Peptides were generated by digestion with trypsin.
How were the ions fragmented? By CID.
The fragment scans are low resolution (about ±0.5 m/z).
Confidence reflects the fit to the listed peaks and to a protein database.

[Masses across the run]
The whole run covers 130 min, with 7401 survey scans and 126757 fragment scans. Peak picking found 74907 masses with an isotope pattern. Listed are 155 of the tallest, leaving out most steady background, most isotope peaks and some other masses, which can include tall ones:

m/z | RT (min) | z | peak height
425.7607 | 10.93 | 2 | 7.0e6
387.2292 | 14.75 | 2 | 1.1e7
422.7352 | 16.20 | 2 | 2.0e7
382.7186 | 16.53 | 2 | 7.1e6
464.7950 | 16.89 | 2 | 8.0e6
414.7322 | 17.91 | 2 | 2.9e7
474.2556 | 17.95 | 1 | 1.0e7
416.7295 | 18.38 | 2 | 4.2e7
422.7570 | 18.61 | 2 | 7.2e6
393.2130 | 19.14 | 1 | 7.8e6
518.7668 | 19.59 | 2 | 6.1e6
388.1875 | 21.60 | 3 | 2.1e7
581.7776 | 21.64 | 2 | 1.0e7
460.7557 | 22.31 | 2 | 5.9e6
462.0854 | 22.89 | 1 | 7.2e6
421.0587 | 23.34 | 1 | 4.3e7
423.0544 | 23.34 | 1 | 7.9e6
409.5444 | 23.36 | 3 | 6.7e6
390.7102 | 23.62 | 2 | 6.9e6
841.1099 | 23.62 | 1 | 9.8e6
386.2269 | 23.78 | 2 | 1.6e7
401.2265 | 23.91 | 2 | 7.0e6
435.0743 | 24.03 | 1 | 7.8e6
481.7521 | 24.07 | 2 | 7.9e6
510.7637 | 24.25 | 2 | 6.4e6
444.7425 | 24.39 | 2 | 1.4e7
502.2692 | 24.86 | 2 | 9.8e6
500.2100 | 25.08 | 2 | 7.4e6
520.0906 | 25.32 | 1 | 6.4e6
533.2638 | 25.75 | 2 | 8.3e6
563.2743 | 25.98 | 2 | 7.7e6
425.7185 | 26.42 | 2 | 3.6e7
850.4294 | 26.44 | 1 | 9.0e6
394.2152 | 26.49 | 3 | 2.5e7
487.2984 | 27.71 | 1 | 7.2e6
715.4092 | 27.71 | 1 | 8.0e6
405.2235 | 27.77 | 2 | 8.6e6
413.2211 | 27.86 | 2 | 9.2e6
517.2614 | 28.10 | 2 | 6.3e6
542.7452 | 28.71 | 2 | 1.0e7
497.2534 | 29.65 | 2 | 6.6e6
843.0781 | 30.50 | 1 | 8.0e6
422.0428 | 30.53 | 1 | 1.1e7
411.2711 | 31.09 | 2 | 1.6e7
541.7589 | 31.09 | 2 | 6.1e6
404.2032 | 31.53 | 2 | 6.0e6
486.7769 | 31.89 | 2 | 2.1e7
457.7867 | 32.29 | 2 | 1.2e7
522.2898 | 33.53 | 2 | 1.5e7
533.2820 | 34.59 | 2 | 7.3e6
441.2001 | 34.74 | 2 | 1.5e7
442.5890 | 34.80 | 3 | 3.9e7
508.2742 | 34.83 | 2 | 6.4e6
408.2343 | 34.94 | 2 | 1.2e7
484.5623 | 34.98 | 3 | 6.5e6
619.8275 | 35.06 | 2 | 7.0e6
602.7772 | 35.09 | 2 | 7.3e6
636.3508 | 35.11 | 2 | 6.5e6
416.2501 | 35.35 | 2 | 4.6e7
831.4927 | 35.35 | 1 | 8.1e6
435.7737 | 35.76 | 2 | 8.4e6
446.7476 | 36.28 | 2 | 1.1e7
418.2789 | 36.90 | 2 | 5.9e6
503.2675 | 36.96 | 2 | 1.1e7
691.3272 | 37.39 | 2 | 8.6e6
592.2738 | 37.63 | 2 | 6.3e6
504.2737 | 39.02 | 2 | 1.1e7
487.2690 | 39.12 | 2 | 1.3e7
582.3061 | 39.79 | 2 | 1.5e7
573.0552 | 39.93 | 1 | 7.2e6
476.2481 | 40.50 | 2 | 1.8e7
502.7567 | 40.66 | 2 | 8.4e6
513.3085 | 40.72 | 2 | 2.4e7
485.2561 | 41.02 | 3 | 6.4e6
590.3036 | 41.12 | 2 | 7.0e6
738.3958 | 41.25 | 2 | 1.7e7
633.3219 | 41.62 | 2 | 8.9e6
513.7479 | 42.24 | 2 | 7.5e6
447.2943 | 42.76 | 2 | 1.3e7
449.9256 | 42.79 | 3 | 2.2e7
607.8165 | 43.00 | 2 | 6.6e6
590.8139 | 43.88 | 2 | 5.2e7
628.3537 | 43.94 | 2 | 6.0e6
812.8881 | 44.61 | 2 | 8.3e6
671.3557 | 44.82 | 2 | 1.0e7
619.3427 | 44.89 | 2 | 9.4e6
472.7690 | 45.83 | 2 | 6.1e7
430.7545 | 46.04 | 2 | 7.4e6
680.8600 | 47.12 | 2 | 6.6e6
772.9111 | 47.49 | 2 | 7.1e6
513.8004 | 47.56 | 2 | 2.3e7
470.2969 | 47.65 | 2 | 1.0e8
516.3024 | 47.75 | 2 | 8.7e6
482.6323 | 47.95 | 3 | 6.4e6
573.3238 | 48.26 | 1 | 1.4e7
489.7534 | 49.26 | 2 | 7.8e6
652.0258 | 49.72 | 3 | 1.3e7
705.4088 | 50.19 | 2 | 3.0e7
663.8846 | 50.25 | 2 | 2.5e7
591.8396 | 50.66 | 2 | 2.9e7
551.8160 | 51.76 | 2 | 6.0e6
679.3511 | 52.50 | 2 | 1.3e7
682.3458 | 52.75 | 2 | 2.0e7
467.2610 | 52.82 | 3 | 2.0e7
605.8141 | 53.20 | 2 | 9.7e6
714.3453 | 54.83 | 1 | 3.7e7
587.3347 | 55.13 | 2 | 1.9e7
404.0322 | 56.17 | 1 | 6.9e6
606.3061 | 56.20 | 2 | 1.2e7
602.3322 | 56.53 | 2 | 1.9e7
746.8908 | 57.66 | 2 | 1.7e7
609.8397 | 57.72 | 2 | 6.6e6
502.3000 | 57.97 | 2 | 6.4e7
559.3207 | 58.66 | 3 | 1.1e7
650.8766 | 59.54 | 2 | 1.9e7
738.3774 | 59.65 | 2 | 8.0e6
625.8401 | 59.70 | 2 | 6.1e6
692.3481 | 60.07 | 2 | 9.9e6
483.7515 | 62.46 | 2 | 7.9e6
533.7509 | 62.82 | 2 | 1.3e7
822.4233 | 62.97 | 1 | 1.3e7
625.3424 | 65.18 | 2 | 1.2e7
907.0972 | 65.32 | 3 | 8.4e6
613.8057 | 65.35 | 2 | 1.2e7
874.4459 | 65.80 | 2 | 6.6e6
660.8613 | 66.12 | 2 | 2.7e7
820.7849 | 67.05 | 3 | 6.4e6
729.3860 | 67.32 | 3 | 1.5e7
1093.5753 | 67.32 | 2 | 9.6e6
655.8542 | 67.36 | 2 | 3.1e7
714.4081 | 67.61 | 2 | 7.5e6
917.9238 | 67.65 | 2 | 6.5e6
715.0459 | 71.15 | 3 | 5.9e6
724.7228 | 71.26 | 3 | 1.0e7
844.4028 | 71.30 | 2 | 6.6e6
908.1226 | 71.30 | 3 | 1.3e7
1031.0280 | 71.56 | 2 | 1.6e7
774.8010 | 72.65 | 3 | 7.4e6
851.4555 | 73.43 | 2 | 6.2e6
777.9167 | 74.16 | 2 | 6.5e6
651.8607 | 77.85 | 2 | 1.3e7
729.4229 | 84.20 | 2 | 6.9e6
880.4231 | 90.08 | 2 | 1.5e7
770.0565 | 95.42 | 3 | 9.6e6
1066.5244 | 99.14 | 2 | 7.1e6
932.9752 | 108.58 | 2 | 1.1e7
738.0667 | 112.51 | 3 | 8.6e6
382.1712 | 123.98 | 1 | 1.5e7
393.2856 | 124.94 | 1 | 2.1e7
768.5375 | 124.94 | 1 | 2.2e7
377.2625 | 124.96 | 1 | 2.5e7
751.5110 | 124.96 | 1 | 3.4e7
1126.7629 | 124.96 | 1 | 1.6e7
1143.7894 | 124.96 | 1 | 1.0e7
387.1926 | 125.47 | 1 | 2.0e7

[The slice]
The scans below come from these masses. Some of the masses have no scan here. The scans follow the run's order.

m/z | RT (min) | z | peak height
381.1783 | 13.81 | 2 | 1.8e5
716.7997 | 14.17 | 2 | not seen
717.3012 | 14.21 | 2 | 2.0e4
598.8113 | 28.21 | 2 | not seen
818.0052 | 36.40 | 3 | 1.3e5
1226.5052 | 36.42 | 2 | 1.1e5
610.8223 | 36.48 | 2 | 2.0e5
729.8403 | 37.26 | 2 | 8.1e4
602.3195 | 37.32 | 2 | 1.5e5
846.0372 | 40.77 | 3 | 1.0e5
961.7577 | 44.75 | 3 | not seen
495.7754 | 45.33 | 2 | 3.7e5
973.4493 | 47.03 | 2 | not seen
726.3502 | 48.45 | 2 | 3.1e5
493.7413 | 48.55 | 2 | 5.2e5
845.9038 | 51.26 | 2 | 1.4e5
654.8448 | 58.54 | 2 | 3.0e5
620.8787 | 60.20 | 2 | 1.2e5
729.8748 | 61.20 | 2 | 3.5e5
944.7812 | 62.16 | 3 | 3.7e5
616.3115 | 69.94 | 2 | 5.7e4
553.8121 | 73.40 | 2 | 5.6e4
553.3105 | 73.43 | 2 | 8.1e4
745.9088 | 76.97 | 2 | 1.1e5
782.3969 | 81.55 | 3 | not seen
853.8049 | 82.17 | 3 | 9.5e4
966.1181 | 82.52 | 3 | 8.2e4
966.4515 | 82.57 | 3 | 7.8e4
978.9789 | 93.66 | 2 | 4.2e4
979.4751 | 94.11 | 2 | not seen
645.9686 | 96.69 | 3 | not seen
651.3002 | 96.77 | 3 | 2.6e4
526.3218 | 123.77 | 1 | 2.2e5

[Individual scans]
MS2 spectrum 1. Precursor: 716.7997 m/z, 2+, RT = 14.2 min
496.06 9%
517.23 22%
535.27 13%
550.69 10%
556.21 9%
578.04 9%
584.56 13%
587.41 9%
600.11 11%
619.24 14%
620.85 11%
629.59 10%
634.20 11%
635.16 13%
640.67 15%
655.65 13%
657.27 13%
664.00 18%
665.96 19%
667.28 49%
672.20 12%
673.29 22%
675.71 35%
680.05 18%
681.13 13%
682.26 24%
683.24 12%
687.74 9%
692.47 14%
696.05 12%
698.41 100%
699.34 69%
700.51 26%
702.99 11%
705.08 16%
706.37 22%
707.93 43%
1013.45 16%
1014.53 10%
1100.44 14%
Sequence: SSSASGGSNYSSGER
Chance of being right: 0.99
Peak labels: 698.41 y6 | 707.93 parent-H2O++ | 673.29 y14++ | 1013.45 y10 | 1100.44 y11 | 535.27 y5 | 1014.53 y10 isotope

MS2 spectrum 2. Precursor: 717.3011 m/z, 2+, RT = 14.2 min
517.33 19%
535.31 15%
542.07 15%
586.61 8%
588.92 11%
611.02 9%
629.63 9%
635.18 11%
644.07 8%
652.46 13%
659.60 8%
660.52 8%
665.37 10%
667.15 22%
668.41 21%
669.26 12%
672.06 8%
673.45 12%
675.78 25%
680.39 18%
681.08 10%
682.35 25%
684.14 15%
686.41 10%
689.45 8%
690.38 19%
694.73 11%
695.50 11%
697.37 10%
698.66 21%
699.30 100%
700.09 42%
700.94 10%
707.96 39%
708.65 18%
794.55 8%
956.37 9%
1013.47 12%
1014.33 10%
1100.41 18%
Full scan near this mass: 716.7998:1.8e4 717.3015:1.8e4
Sequence: SSSASGGSNYSSGER selected as M+1
Chance of being right: 0.99
Peak labels: 707.96 parent-H2O++ | 680.39 y6-H2O | 1100.41 y11 | 535.31 y5 | 673.45 y14++ | 1013.47 y10 | 956.37 y9

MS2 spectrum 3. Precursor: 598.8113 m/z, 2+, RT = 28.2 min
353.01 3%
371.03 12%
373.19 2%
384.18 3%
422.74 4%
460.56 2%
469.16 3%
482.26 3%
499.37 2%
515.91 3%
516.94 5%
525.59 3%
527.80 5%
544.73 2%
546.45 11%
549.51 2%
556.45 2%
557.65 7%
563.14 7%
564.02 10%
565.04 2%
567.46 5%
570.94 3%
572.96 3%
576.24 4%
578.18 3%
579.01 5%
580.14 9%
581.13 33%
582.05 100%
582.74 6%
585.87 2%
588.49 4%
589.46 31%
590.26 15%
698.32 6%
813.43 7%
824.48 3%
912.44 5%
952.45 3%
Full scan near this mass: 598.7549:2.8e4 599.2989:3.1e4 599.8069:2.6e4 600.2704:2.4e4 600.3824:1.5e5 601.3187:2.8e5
Sequence: AAAAVDPVEPEK
Chance of being right: 0.99
Peak labels: 589.46 parent-H2O++ | 813.43 y7 | 698.32 y6 | 912.44 y8 | 578.18 b7-H2O | 824.48 b9 | 384.18 b5 | 499.37 b6 | 373.19 y3

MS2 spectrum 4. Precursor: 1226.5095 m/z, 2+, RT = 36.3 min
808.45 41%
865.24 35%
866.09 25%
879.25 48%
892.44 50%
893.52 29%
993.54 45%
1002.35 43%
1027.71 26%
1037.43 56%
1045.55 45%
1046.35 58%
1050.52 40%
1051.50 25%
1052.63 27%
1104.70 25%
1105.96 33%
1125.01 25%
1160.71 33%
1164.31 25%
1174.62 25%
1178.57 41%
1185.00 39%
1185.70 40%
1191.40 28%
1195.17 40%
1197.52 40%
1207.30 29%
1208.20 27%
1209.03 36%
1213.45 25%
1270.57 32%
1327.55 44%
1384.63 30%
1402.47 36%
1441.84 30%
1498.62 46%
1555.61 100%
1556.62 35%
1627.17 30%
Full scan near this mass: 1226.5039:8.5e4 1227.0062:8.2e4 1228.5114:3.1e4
Sequence: GGGGGYGGGGGYGGGGGGYGGQGGGGYGGQR
Chance of being right: 0.90
Peak labels: 1555.61 y19 | 879.25 b12-H2O | 1498.62 y18 | 993.54 y11 | 1327.55 y15 | 1002.35 y25++ | 808.45 y9 | 1050.52 y12 | 1402.47 b19 | 1556.62 y19 isotope | 1270.57 y14 | 1441.84 y17 | 1384.63 y16 | 1213.45 y13 | 1164.31 b17-H2O | 1051.50 y12 isotope

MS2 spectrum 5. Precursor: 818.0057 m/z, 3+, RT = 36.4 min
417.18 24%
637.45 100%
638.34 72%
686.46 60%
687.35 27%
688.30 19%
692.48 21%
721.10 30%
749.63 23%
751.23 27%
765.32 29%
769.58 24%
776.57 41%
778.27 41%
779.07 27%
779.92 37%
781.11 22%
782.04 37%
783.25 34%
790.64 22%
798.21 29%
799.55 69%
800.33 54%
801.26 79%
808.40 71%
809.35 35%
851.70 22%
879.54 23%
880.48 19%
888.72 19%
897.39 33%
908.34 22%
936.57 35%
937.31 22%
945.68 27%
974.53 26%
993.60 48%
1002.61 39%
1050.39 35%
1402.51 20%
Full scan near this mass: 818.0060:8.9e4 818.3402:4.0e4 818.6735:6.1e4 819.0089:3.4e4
Same neutral mass as scan 4, at another charge and at about the same time. Recurring here: that scan's b19, y9, y11, y12 and y25++.
Sequence: GGGGGYGGGGGYGGGGGGYGGQGGGGYGGQR
Chance of being right: 0.90
Peak labels: 637.45 y6 | 808.40 y9 | 993.60 y11 | 778.27 y19++ | 1002.61 y25++ | 809.35 y9 isotope | 1050.39 y12 | 936.57 y10 | 897.39 b12 | 721.10 y17++ or b20-H2O++ | 751.23 y8 | 945.68 y23++ | 417.18 y4 | 749.63 y18++ or b21-H2O++ | 851.70 b23++ | 1402.51 b19 | 888.72 y21++

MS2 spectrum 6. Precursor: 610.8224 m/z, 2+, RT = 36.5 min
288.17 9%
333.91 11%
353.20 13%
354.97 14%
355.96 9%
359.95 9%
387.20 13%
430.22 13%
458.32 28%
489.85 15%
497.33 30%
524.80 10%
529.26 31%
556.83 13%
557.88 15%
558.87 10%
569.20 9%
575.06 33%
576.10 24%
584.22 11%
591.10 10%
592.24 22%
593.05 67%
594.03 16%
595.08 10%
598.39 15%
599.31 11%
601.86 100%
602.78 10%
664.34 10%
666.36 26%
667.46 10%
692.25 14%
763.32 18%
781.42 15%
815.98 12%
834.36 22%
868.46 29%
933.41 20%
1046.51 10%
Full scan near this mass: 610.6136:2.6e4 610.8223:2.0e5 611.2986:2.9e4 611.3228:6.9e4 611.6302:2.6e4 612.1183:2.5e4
Sequence: (pyro)-QIQSDHAAVLR
Chance of being right: 0.99
Peak labels: 601.86 parent-H2O++ | 529.26 y5 | 868.46 y8 | 458.32 y4 | 666.36 y6 | 834.36 b8 | 933.41 b9 | 763.32 b7 | 781.42 y7 | 692.25 b6 | 353.20 b3 | 387.20 y3 | 333.91 y6++ | 1046.51 b10 | 667.46 y6 isotope | 288.17 y2

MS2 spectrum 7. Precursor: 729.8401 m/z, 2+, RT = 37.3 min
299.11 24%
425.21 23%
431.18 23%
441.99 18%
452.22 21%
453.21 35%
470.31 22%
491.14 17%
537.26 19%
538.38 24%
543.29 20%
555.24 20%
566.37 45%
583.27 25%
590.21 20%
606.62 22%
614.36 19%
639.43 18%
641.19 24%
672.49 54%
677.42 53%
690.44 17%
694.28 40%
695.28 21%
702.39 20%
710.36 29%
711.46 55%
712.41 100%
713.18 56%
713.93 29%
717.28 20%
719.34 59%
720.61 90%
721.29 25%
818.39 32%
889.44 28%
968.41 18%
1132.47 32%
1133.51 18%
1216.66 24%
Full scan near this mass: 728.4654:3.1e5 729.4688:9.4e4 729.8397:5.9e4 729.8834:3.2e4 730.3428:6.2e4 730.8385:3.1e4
Sequence: YYDQAVEVDSAAK
Chance of being right: 0.99
Peak labels: 720.61 parent-H2O++ | 719.34 y7 | 818.39 y8 | 1132.47 y11 | 889.44 y9 | 641.19 b5 | 299.11 a2 | 590.21 y6 | 702.39 y7-NH3 | 1133.51 y11 isotope | 968.41 b8 | 639.43 y12-H2O++ | 441.99 b3 | 491.14 y5

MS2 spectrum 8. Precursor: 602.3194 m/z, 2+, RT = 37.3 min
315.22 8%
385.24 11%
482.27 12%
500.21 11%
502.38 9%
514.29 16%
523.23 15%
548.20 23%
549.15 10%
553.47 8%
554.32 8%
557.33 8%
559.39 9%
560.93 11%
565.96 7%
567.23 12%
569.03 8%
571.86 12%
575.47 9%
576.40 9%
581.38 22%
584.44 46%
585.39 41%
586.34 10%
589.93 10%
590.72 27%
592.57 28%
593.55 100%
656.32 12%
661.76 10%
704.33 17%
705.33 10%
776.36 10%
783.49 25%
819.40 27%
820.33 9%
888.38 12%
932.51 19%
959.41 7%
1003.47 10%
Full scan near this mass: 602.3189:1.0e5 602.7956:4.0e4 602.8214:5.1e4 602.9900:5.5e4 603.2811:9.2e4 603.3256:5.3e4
Sequence: SAILDVGGNTTR
Chance of being right: 0.90
Peak labels: 593.55 parent-H2O++ | 819.40 y8 | 548.20 y5 | 581.38 b6-H2O | 932.51 y9 | 704.33 y7 | 523.23 y10++ | 482.27 b5-H2O | 656.32 b7 | 500.21 b5 | 385.24 b4 | 549.15 y5 isotope | 705.33 y7 isotope | 820.33 y8 isotope

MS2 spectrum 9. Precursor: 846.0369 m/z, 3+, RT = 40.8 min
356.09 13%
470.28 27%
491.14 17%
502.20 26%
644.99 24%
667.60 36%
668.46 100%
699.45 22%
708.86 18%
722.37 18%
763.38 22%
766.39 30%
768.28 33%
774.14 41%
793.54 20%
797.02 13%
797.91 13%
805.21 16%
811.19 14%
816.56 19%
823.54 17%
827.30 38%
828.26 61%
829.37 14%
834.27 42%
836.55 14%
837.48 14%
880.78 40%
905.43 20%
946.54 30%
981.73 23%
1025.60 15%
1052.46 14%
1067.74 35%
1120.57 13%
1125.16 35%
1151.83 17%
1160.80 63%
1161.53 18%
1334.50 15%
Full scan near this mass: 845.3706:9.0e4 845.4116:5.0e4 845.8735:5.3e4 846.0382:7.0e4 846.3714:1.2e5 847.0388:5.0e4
Sequence: SEADGDAMDLDKPANTAAAEEGTEK
Chance of being right: 0.99
Peak labels: 1160.80 y23++ | 834.27 y8 | 774.14 y23+++ | 880.78 y17++ | 1067.74 y21++ | 1125.16 y22++ | 644.99 y13++ | 981.73 y19++ | 763.38 y7 | 905.43 y9 | 816.56 b16++ | 708.86 y14++ or b14++ | 1120.57 y11

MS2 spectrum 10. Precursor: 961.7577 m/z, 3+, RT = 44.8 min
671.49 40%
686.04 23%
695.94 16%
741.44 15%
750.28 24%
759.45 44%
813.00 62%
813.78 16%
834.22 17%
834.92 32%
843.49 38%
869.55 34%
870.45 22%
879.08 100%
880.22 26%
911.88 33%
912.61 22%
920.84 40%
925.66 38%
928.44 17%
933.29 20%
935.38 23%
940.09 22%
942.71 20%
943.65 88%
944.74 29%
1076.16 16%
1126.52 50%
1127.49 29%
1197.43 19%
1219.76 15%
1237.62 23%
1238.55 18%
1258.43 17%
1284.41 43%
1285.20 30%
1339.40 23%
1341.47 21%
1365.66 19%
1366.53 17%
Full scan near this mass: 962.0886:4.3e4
Sequence: SASSSSAAQHATTADGSPAAPAPEGDDEPSL selected as M+1
Chance of being right: 0.60
Peak labels: 879.08 b20++ | 1126.52 y11 | 759.45 b17++ | 1284.41 b28++ | 843.49 b19++ | 1127.49 y11 isotope | 750.28 b17-H2O++ | 1197.43 y12 | 1365.66 y14 | 1258.43 b14 | 1366.53 y14 isotope | 1076.16 b24++ | 1219.76 b27++

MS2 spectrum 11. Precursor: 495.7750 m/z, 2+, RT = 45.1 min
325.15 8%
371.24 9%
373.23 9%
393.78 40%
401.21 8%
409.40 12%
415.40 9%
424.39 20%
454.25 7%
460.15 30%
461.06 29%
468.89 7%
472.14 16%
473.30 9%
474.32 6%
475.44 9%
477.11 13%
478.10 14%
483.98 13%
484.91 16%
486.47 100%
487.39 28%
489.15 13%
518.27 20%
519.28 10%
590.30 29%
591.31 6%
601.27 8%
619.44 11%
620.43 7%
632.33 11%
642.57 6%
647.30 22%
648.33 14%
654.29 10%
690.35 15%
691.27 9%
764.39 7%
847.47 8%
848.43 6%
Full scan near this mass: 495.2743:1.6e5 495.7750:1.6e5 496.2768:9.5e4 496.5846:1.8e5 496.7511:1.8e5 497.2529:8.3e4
Sequence: AASIEFPVR selected as M+1
Chance of being right: 0.98
Peak labels: 486.47 parent-H2O++ | 460.15 y8++ | 647.30 y5 | 424.39 y7++ | 518.27 y4 | 472.14 b5 | 619.44 b6 | 371.24 y3 | 847.47 y7 | 325.15 b4-H2O | 601.27 b6-H2O | 454.25 b5-H2O

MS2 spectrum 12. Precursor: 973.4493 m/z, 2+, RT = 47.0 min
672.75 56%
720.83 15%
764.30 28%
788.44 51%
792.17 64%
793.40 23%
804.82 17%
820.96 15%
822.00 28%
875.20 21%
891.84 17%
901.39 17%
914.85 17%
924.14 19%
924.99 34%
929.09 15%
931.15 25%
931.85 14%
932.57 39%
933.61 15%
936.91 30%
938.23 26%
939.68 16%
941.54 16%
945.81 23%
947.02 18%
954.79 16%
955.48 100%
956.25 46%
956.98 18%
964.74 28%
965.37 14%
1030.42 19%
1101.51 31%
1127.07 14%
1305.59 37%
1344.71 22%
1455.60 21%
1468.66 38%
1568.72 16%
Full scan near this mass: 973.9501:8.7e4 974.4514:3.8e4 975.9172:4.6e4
Sequence: NTYVYGFAEHGTDLGSSK
Chance of being right: 0.90
Peak labels: 1468.66 y14 | 1305.59 y13 | 1101.51 y11 | 764.30 y8 | 964.74 parent-H2O++ | 1455.60 b13 | 1030.42 y10 | 901.39 y9 | 1568.72 b14

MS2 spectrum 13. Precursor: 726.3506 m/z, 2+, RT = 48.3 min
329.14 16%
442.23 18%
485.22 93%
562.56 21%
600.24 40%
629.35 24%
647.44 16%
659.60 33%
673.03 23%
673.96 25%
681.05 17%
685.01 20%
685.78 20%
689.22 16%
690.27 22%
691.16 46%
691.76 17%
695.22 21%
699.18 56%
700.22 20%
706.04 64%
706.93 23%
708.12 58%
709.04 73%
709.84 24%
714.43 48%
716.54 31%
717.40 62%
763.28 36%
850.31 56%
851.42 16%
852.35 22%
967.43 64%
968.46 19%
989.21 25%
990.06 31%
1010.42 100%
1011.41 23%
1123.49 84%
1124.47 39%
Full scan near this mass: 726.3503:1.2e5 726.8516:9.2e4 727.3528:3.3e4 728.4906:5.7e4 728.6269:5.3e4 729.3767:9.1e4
Sequence: SAGILC(cam)SYDPNVR
Chance of being right: 0.99
Peak labels: 1010.42 y8 | 485.22 y4 | 1123.49 y9 | 967.43 b9 | 717.40 parent-H2O++ | 850.31 y7 | 600.24 y5 | 1124.47 y9 isotope | 763.28 y6 | 673.96 y12-H2O++ | 1011.41 y8 isotope | 852.35 b8 | 562.56 y9++ | 968.46 b9 isotope | 442.23 b5 | 851.42 y7 isotope | 689.22 b7 | 329.14 b4 | 647.44 y11++

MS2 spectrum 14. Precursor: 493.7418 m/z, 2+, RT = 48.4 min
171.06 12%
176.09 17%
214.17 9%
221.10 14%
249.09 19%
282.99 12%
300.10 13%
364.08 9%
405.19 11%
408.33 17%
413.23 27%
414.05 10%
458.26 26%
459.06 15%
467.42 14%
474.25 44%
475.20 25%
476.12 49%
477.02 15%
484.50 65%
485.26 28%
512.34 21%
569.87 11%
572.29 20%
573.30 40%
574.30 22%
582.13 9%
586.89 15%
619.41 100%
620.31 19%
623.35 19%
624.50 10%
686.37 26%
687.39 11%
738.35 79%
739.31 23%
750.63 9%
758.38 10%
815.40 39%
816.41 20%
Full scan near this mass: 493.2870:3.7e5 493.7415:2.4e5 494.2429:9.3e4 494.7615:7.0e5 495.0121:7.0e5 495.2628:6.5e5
Sequence: FTDFAMVR
Chance of being right: 0.95
Peak labels: 738.35 y6 | 484.50 parent-H2O++ | 476.12 y4 | 739.31 y6 isotope | 249.09 b2 | 623.35 y5 | 477.02 y4 isotope | 221.10 a2 | 405.19 y3 | 624.50 y5 isotope | 582.13 b5 | 364.08 b3

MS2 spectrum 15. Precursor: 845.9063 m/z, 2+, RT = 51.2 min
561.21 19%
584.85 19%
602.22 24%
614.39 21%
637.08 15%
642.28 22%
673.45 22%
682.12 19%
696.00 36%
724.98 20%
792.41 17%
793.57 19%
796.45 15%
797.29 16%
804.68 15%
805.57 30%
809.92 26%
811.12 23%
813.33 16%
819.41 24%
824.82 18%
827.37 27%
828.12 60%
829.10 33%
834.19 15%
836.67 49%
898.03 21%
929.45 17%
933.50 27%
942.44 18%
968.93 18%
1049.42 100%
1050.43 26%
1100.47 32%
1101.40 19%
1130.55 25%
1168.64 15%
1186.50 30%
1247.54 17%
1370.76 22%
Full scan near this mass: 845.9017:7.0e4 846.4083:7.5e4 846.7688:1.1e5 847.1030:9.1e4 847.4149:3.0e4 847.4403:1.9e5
Sequence: LEYVHPYLDGVDDR
Chance of being right: 0.90
Peak labels: 1049.42 y9 | 836.67 parent-H2O++ | 1186.50 y10 | 1050.43 y9 isotope | 1130.55 b9 | 642.28 b5 | 614.39 a5 | 724.98 y12++ | 561.21 y5

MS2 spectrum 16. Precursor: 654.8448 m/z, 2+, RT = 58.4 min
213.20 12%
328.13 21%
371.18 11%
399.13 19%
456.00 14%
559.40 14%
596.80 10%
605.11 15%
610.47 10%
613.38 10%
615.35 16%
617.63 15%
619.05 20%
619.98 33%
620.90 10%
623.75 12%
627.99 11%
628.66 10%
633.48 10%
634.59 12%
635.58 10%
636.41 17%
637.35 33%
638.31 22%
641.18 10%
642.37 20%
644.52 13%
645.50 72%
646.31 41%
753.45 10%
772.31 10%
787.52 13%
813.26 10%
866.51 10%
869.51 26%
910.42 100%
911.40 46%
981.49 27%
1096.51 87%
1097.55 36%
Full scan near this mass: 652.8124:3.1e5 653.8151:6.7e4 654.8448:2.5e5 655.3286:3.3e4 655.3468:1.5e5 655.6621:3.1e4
Sequence: LVDAPYELNFK
Chance of being right: 0.90
Peak labels: 910.42 y7 | 1096.51 y9 | 645.50 parent-H2O++ | 911.40 y7 isotope | 1097.55 y9 isotope | 981.49 y8 | 328.13 b3 | 399.13 b4 | 456.00 y7++ | 213.20 b2 | 371.18 a4 | 813.26 y6

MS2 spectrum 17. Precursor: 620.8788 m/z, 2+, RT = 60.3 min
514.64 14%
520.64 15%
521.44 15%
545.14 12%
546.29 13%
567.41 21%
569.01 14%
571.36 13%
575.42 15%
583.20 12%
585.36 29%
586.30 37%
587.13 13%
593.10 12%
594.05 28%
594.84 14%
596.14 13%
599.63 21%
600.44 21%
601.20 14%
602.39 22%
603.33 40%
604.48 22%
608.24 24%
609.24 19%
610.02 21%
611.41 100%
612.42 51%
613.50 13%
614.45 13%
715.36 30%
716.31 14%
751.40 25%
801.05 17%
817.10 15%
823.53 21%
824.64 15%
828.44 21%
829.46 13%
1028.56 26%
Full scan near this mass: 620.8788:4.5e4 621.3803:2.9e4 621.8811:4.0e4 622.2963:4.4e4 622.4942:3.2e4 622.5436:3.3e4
Sequence: LVSILEPLQTK
Chance of being right: 0.90
Peak labels: 611.41 parent-H2O++ | 586.30 y5 | 715.36 y6 | 1028.56 y9 | 828.44 y7 | 716.31 y6 isotope | 829.46 y7 isotope | 587.13 y5 isotope

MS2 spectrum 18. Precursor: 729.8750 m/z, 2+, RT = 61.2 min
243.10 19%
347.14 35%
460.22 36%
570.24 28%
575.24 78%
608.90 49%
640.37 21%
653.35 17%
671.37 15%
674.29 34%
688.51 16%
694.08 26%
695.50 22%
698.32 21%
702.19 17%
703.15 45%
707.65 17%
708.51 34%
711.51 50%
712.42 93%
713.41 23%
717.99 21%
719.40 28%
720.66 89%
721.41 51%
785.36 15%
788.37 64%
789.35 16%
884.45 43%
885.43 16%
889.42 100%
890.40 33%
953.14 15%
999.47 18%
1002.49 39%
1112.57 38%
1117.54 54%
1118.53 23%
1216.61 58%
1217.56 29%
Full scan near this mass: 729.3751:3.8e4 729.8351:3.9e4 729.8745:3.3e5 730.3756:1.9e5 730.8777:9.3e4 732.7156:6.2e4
Sequence: IEVDLTNVDIGDR
Chance of being right: 0.99
Peak labels: 889.42 y8 | 720.66 parent-H2O++ | 575.24 y5 | 788.37 y7 | 1216.61 y11 | 1117.54 y10 | 608.90 y11++ | 884.45 b8 | 1002.49 y9 | 1112.57 b10 | 460.22 y4 | 347.14 y3 | 674.29 y6 | 890.40 y8 isotope | 1217.56 y11 isotope | 570.24 b5 | 1118.53 y10 isotope | 243.10 b2 | 999.47 b9 | 653.35 b6-H2O | 885.43 b8 isotope | 789.35 y7 isotope | 671.37 b6 | 785.36 b7

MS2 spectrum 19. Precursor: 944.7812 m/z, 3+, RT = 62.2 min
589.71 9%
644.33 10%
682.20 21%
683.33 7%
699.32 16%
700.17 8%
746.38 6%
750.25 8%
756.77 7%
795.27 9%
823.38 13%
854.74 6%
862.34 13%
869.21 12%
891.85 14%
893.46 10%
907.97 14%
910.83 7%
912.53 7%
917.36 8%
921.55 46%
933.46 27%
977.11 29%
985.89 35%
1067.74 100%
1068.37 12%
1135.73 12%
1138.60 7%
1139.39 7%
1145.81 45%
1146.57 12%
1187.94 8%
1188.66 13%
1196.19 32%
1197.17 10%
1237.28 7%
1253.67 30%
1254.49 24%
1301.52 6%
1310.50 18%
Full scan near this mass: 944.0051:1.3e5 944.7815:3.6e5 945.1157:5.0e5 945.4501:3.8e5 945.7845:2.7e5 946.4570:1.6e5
Sequence: VNIDTGVYEPVDNEGTNEEALAHFAK
Chance of being right: 0.90
Peak labels: 1067.74 y19++ | 921.55 y17++ | 1145.81 y21++ | 985.89 y18++ | 1196.19 y22++ | 1253.67 y23++ | 977.11 y18-H2O++ | 1310.50 y24++ | 699.32 b7 | 823.38 y15++ | 862.34 b8 | 644.33 y12++ | 700.17 b7 isotope | 756.77 y14-H2O++ | 912.53 y17-H2O++

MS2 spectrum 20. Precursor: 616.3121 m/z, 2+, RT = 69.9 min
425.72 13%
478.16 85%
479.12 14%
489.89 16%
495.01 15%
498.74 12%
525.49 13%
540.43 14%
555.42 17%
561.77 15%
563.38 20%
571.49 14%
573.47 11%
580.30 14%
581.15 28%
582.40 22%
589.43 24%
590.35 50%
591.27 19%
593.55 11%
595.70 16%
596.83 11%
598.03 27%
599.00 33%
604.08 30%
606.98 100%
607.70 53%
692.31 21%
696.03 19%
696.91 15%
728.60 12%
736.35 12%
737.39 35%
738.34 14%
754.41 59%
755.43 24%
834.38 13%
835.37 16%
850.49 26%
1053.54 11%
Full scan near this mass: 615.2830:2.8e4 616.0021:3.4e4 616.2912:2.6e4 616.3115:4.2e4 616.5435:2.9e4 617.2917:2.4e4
Sequence: NLALQTLPAMC(cam)
Chance of being right: 0.85
Peak labels: 606.98 parent-H2O++ | 478.16 y4 | 754.41 b7 | 737.39 b7-NH3 | 755.43 b7 isotope | 692.31 y6 | 479.12 y4 isotope | 738.34 b7-NH3 isotope | 540.43 b5 | 834.38 b8-NH3 | 736.35 b7-H2O | 1053.54 b10

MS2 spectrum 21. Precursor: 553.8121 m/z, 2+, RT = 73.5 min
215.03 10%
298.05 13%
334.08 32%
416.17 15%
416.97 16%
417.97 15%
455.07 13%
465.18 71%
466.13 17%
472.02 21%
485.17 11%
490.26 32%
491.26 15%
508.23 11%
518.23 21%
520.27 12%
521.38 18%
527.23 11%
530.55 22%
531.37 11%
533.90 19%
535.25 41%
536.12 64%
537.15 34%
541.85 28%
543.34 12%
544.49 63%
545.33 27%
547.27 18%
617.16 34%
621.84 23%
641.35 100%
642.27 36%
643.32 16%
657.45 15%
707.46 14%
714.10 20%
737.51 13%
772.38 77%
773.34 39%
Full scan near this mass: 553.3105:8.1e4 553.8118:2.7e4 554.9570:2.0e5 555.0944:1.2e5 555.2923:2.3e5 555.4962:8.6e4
Sequence: STYLPPILTT selected as M+1
Chance of being right: 0.30
Peak labels: 641.35 y6 | 772.38 b7 | 465.18 b4 | 544.49 parent-H2O++ | 773.34 b7 isotope | 642.27 y6 isotope | 334.08 y3 or b3-H2O | 466.13 b4 isotope

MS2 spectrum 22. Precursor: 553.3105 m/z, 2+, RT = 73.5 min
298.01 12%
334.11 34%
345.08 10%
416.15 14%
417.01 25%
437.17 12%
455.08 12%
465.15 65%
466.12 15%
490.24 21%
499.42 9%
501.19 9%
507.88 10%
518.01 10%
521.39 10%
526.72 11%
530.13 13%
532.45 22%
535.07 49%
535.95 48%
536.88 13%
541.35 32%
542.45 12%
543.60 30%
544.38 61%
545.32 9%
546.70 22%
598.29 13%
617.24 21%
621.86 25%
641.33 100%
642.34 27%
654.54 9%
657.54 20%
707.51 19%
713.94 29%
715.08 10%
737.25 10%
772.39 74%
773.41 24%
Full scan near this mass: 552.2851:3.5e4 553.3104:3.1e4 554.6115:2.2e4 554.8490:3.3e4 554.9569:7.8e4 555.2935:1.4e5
Sequence: STYLPPILTT
Chance of being right: 0.90
Peak labels: 641.33 y6 | 772.39 b7 | 465.15 b4 | 334.11 y3 | 642.34 y6 isotope | 773.41 b7 isotope | 466.12 b4 isotope | 437.17 a4

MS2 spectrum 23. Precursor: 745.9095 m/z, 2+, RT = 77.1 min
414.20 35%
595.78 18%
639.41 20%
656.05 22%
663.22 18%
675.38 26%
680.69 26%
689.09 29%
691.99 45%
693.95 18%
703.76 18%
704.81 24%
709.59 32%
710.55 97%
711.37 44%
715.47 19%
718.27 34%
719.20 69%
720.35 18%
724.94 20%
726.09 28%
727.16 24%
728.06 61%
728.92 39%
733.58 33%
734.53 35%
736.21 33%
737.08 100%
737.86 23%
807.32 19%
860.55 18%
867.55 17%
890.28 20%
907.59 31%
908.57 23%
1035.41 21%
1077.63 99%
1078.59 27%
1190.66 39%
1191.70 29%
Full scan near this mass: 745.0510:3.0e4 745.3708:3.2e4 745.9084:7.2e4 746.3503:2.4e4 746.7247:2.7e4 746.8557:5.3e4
Sequence: NWIGLNTGSFLLR
Chance of being right: 0.90
Peak labels: 737.08 parent-H2O++ | 1077.63 y10 | 1190.66 y11 | 414.20 b3 | 907.59 y8 | 689.09 y12++ | 1191.70 y11 isotope | 1078.59 y10 isotope | 675.38 y6-NH3 | 908.57 y8 isotope | 595.78 y11++

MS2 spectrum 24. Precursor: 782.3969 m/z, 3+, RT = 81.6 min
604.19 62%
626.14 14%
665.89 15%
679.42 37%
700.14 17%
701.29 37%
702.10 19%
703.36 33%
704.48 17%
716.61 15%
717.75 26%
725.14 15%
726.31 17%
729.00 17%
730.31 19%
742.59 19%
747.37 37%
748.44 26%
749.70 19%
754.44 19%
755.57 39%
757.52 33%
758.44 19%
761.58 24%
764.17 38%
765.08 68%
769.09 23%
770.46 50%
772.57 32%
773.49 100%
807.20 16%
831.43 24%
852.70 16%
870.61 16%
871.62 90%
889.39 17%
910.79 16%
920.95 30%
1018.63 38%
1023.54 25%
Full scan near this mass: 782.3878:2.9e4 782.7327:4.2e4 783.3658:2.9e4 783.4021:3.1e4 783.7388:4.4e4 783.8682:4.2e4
Sequence: GQLDYAQIEAGLAALQVPAEC(cam)K
Chance of being right: 0.90
Peak labels: 871.62 b17++ | 604.19 y5 | 1018.63 b9 | 701.29 b14++ | 703.36 y6 | 831.43 y7 | 704.48 y6 isotope | 889.39 b8 | 729.00 y14++ | 665.89 b13++

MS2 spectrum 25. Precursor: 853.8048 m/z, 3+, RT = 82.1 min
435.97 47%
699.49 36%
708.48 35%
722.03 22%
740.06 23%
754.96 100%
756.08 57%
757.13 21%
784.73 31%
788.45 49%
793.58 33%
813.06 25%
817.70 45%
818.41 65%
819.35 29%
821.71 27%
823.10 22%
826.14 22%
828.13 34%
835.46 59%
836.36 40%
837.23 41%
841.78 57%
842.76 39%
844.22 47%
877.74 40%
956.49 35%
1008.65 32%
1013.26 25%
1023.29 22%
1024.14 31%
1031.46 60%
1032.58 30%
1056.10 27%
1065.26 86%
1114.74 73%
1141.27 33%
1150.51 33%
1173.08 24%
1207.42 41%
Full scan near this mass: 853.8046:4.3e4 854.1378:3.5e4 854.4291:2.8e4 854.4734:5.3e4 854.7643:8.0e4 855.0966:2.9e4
Sequence: IADELLVHPVQVTIGSVDELVANK
Chance of being right: 0.90
Peak labels: 1065.26 b20++ | 1114.74 b21++ | 1031.46 y10 | 788.45 y7 | 1207.42 b23++ | 837.23 b16++ | 708.48 b13++ | 1150.51 b22++ | 793.58 b15++ | 1008.65 b19++ | 1032.58 y10 isotope | 1056.10 b20-H2O++ | 826.14 y16-H2O++

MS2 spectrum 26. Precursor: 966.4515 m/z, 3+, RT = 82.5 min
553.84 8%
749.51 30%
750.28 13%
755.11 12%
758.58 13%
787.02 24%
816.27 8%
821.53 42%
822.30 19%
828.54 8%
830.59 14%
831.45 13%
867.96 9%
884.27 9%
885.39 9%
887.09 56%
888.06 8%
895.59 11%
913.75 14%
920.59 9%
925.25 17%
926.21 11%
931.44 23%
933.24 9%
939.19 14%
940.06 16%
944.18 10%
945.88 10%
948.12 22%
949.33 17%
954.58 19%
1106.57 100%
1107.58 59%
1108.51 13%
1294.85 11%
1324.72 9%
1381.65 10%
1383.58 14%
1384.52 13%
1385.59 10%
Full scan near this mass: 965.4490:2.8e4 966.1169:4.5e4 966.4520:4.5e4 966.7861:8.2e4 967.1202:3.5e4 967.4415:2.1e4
Sequence: LPSPMGESAVDC(cam)ASLGSMPDIEFTISGK selected as M+1
Chance of being right: 0.60
Peak labels: 1106.57 y10 | 1107.58 y10 isotope | 887.09 b18-H2O++ | 821.53 b17-H2O++ | 749.51 b15-H2O++ | 787.02 b16++ | 830.59 b17++ | 758.58 b15++ | 1294.85 b25-H2O++ | 1381.65 y13 | 1324.72 y12 | 553.84 y10++

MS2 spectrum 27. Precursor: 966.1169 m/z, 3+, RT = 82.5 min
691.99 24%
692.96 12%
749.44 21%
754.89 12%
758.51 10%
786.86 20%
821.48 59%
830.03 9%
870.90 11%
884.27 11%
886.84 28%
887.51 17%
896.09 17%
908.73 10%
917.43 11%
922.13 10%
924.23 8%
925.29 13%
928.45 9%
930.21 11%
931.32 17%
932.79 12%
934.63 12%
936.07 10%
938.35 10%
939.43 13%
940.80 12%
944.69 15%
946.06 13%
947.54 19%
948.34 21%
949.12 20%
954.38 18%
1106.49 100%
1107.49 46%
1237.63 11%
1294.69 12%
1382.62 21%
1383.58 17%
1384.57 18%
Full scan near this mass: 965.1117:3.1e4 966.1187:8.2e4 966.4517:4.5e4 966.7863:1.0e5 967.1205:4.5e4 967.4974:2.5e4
Sequence: LPSPMGESAVDC(cam)ASLGSMPDIEFTISGK
Chance of being right: 0.60
Peak labels: 1106.49 y10 | 821.48 b17-H2O++ | 1107.49 y10 isotope | 786.86 b16++ | 896.09 b18++ | 944.69 b19++ | 1294.69 b25-H2O++ | 1237.63 y11 | 758.51 b15++

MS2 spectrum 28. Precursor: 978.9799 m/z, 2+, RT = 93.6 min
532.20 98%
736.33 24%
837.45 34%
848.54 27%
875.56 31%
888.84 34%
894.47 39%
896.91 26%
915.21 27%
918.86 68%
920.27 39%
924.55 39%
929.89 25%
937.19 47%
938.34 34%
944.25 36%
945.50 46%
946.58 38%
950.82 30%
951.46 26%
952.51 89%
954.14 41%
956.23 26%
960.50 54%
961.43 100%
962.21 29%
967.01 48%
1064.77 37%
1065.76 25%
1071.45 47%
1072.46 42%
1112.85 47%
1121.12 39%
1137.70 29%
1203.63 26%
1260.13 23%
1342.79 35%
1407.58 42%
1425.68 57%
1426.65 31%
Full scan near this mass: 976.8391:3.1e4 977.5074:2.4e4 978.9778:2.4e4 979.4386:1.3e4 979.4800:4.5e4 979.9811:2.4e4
Sequence: ASDLDIASIFGMGFPPYR
Chance of being right: 0.90
Peak labels: 532.20 y4 | 1425.68 b14 | 1071.45 y9 | 924.55 y8 | 1342.79 y12 | 1426.65 b14 isotope | 1203.63 b12-H2O | 736.33 y6

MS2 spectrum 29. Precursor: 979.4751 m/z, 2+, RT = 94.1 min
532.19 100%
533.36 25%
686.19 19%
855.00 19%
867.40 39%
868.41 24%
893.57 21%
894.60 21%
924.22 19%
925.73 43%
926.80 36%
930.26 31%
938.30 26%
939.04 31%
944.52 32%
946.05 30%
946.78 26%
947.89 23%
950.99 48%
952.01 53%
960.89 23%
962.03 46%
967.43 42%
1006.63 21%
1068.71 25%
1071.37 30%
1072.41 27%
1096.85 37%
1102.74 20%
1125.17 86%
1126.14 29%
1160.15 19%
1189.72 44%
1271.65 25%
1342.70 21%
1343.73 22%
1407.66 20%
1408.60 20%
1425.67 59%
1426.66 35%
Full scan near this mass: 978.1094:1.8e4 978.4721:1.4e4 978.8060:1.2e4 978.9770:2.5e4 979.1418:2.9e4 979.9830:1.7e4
Sequence: ASDLDIASIFGMGFPPYR selected as M+1
Chance of being right: 0.35
Peak labels: 532.19 y4 | 1425.67 b14 | 867.40 y7 | 1426.66 b14 isotope | 1071.37 y9 | 1271.65 y11 | 533.36 y4 isotope | 1342.70 y12 | 1407.66 b14-H2O | 686.19 b7

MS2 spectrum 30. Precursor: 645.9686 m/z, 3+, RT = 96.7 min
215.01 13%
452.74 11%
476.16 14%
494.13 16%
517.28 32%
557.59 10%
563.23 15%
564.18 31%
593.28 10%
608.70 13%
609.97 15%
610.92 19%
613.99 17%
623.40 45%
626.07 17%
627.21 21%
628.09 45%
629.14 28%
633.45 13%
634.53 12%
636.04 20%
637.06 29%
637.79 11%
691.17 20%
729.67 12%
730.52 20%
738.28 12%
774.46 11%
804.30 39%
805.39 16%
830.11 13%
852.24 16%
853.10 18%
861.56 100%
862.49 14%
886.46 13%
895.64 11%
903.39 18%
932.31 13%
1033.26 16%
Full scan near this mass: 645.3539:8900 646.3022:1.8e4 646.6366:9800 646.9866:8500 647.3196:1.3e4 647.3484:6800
Sequence: DVMDMVLVTQYFDTMK
Chance of being right: 0.90
Peak labels: 861.56 y14++ | 623.40 y10++ | 804.30 y6 or b7 | 517.28 y8++ | 564.18 a5 | 691.17 b6 | 903.39 b8 | 1033.26 y8 | 494.13 y4 | 476.16 y4-H2O | 886.46 b15-H2O++ | 830.11 b14++ | 932.31 y7 | 215.01 b2 | 738.28 y12++ | 895.64 b15++

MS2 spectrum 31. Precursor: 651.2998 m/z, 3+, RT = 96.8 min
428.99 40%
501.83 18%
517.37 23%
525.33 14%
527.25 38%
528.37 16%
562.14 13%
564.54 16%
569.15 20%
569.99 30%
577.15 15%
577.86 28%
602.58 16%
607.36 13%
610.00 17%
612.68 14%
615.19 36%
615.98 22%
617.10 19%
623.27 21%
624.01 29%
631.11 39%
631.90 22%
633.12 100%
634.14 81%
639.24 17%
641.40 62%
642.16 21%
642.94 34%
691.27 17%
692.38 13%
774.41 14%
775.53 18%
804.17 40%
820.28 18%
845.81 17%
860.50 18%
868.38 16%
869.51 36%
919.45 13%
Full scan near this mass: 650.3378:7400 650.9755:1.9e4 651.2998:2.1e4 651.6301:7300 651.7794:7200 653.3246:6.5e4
Against scan 30, the neutral mass is about 15.99 Da heavier. Shared peaks include scan 30's y8++. Moved by the same mass, divided by the ion's charge: scan 30's b8 to 919.45, y14++ to 869.51.
Sequence: DVMDM(ox)VLVTQYFDTMK
Chance of being right: 0.55
Next best: DVM(ox)DMVLVTQYFDTMK (prob. 0.30)
Localization is not certain.
Peak labels (top candidate): 641.40 y5 | 804.17 y6 or y13++ | 869.51 y14++ | 517.37 y8++ | 623.27 y10++ or y5-H2O | 820.28 b7 | 501.83 b9-H2O++ | 919.45 b8

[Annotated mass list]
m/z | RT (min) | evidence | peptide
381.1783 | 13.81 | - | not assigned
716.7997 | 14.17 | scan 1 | SSSASGGSNYSSGER
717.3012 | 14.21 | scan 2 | SSSASGGSNYSSGER selected as M+1
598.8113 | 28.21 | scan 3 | AAAAVDPVEPEK
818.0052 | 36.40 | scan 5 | GGGGGYGGGGGYGGGGGGYGGQGGGGYGGQR
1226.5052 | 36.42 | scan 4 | GGGGGYGGGGGYGGGGGGYGGQGGGGYGGQR
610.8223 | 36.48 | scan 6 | (pyro)-QIQSDHAAVLR
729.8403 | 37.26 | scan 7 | YYDQAVEVDSAAK
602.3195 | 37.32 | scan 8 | SAILDVGGNTTR
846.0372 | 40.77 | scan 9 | SEADGDAMDLDKPANTAAAEEGTEK
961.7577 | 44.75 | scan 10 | SASSSSAAQHATTADGSPAAPAPEGDDEPSL selected as M+1 (uncertain)
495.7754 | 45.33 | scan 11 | AASIEFPVR selected as M+1
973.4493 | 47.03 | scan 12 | NTYVYGFAEHGTDLGSSK
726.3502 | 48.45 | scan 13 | SAGILC(cam)SYDPNVR
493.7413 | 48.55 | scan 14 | FTDFAMVR
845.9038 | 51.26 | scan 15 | LEYVHPYLDGVDDR
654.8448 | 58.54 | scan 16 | LVDAPYELNFK
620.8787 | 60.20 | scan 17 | LVSILEPLQTK
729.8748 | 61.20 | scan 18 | IEVDLTNVDIGDR
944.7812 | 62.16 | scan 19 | VNIDTGVYEPVDNEGTNEEALAHFAK
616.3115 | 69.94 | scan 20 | NLALQTLPAMC(cam)
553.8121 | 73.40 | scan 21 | STYLPPILTT selected as M+1 (only a guess)
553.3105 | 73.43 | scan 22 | STYLPPILTT
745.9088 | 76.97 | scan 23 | NWIGLNTGSFLLR
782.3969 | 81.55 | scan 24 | GQLDYAQIEAGLAALQVPAEC(cam)K
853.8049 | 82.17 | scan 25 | IADELLVHPVQVTIGSVDELVANK
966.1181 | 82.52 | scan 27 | LPSPMGESAVDC(cam)ASLGSMPDIEFTISGK (uncertain)
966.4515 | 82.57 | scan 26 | LPSPMGESAVDC(cam)ASLGSMPDIEFTISGK selected as M+1 (uncertain)
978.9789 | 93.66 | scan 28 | ASDLDIASIFGMGFPPYR
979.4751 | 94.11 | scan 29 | ASDLDIASIFGMGFPPYR selected as M+1 (only a guess)
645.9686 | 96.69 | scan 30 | DVMDMVLVTQYFDTMK
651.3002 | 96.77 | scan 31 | DVMDM(ox)VLVTQYFDTMK (site uncertain)
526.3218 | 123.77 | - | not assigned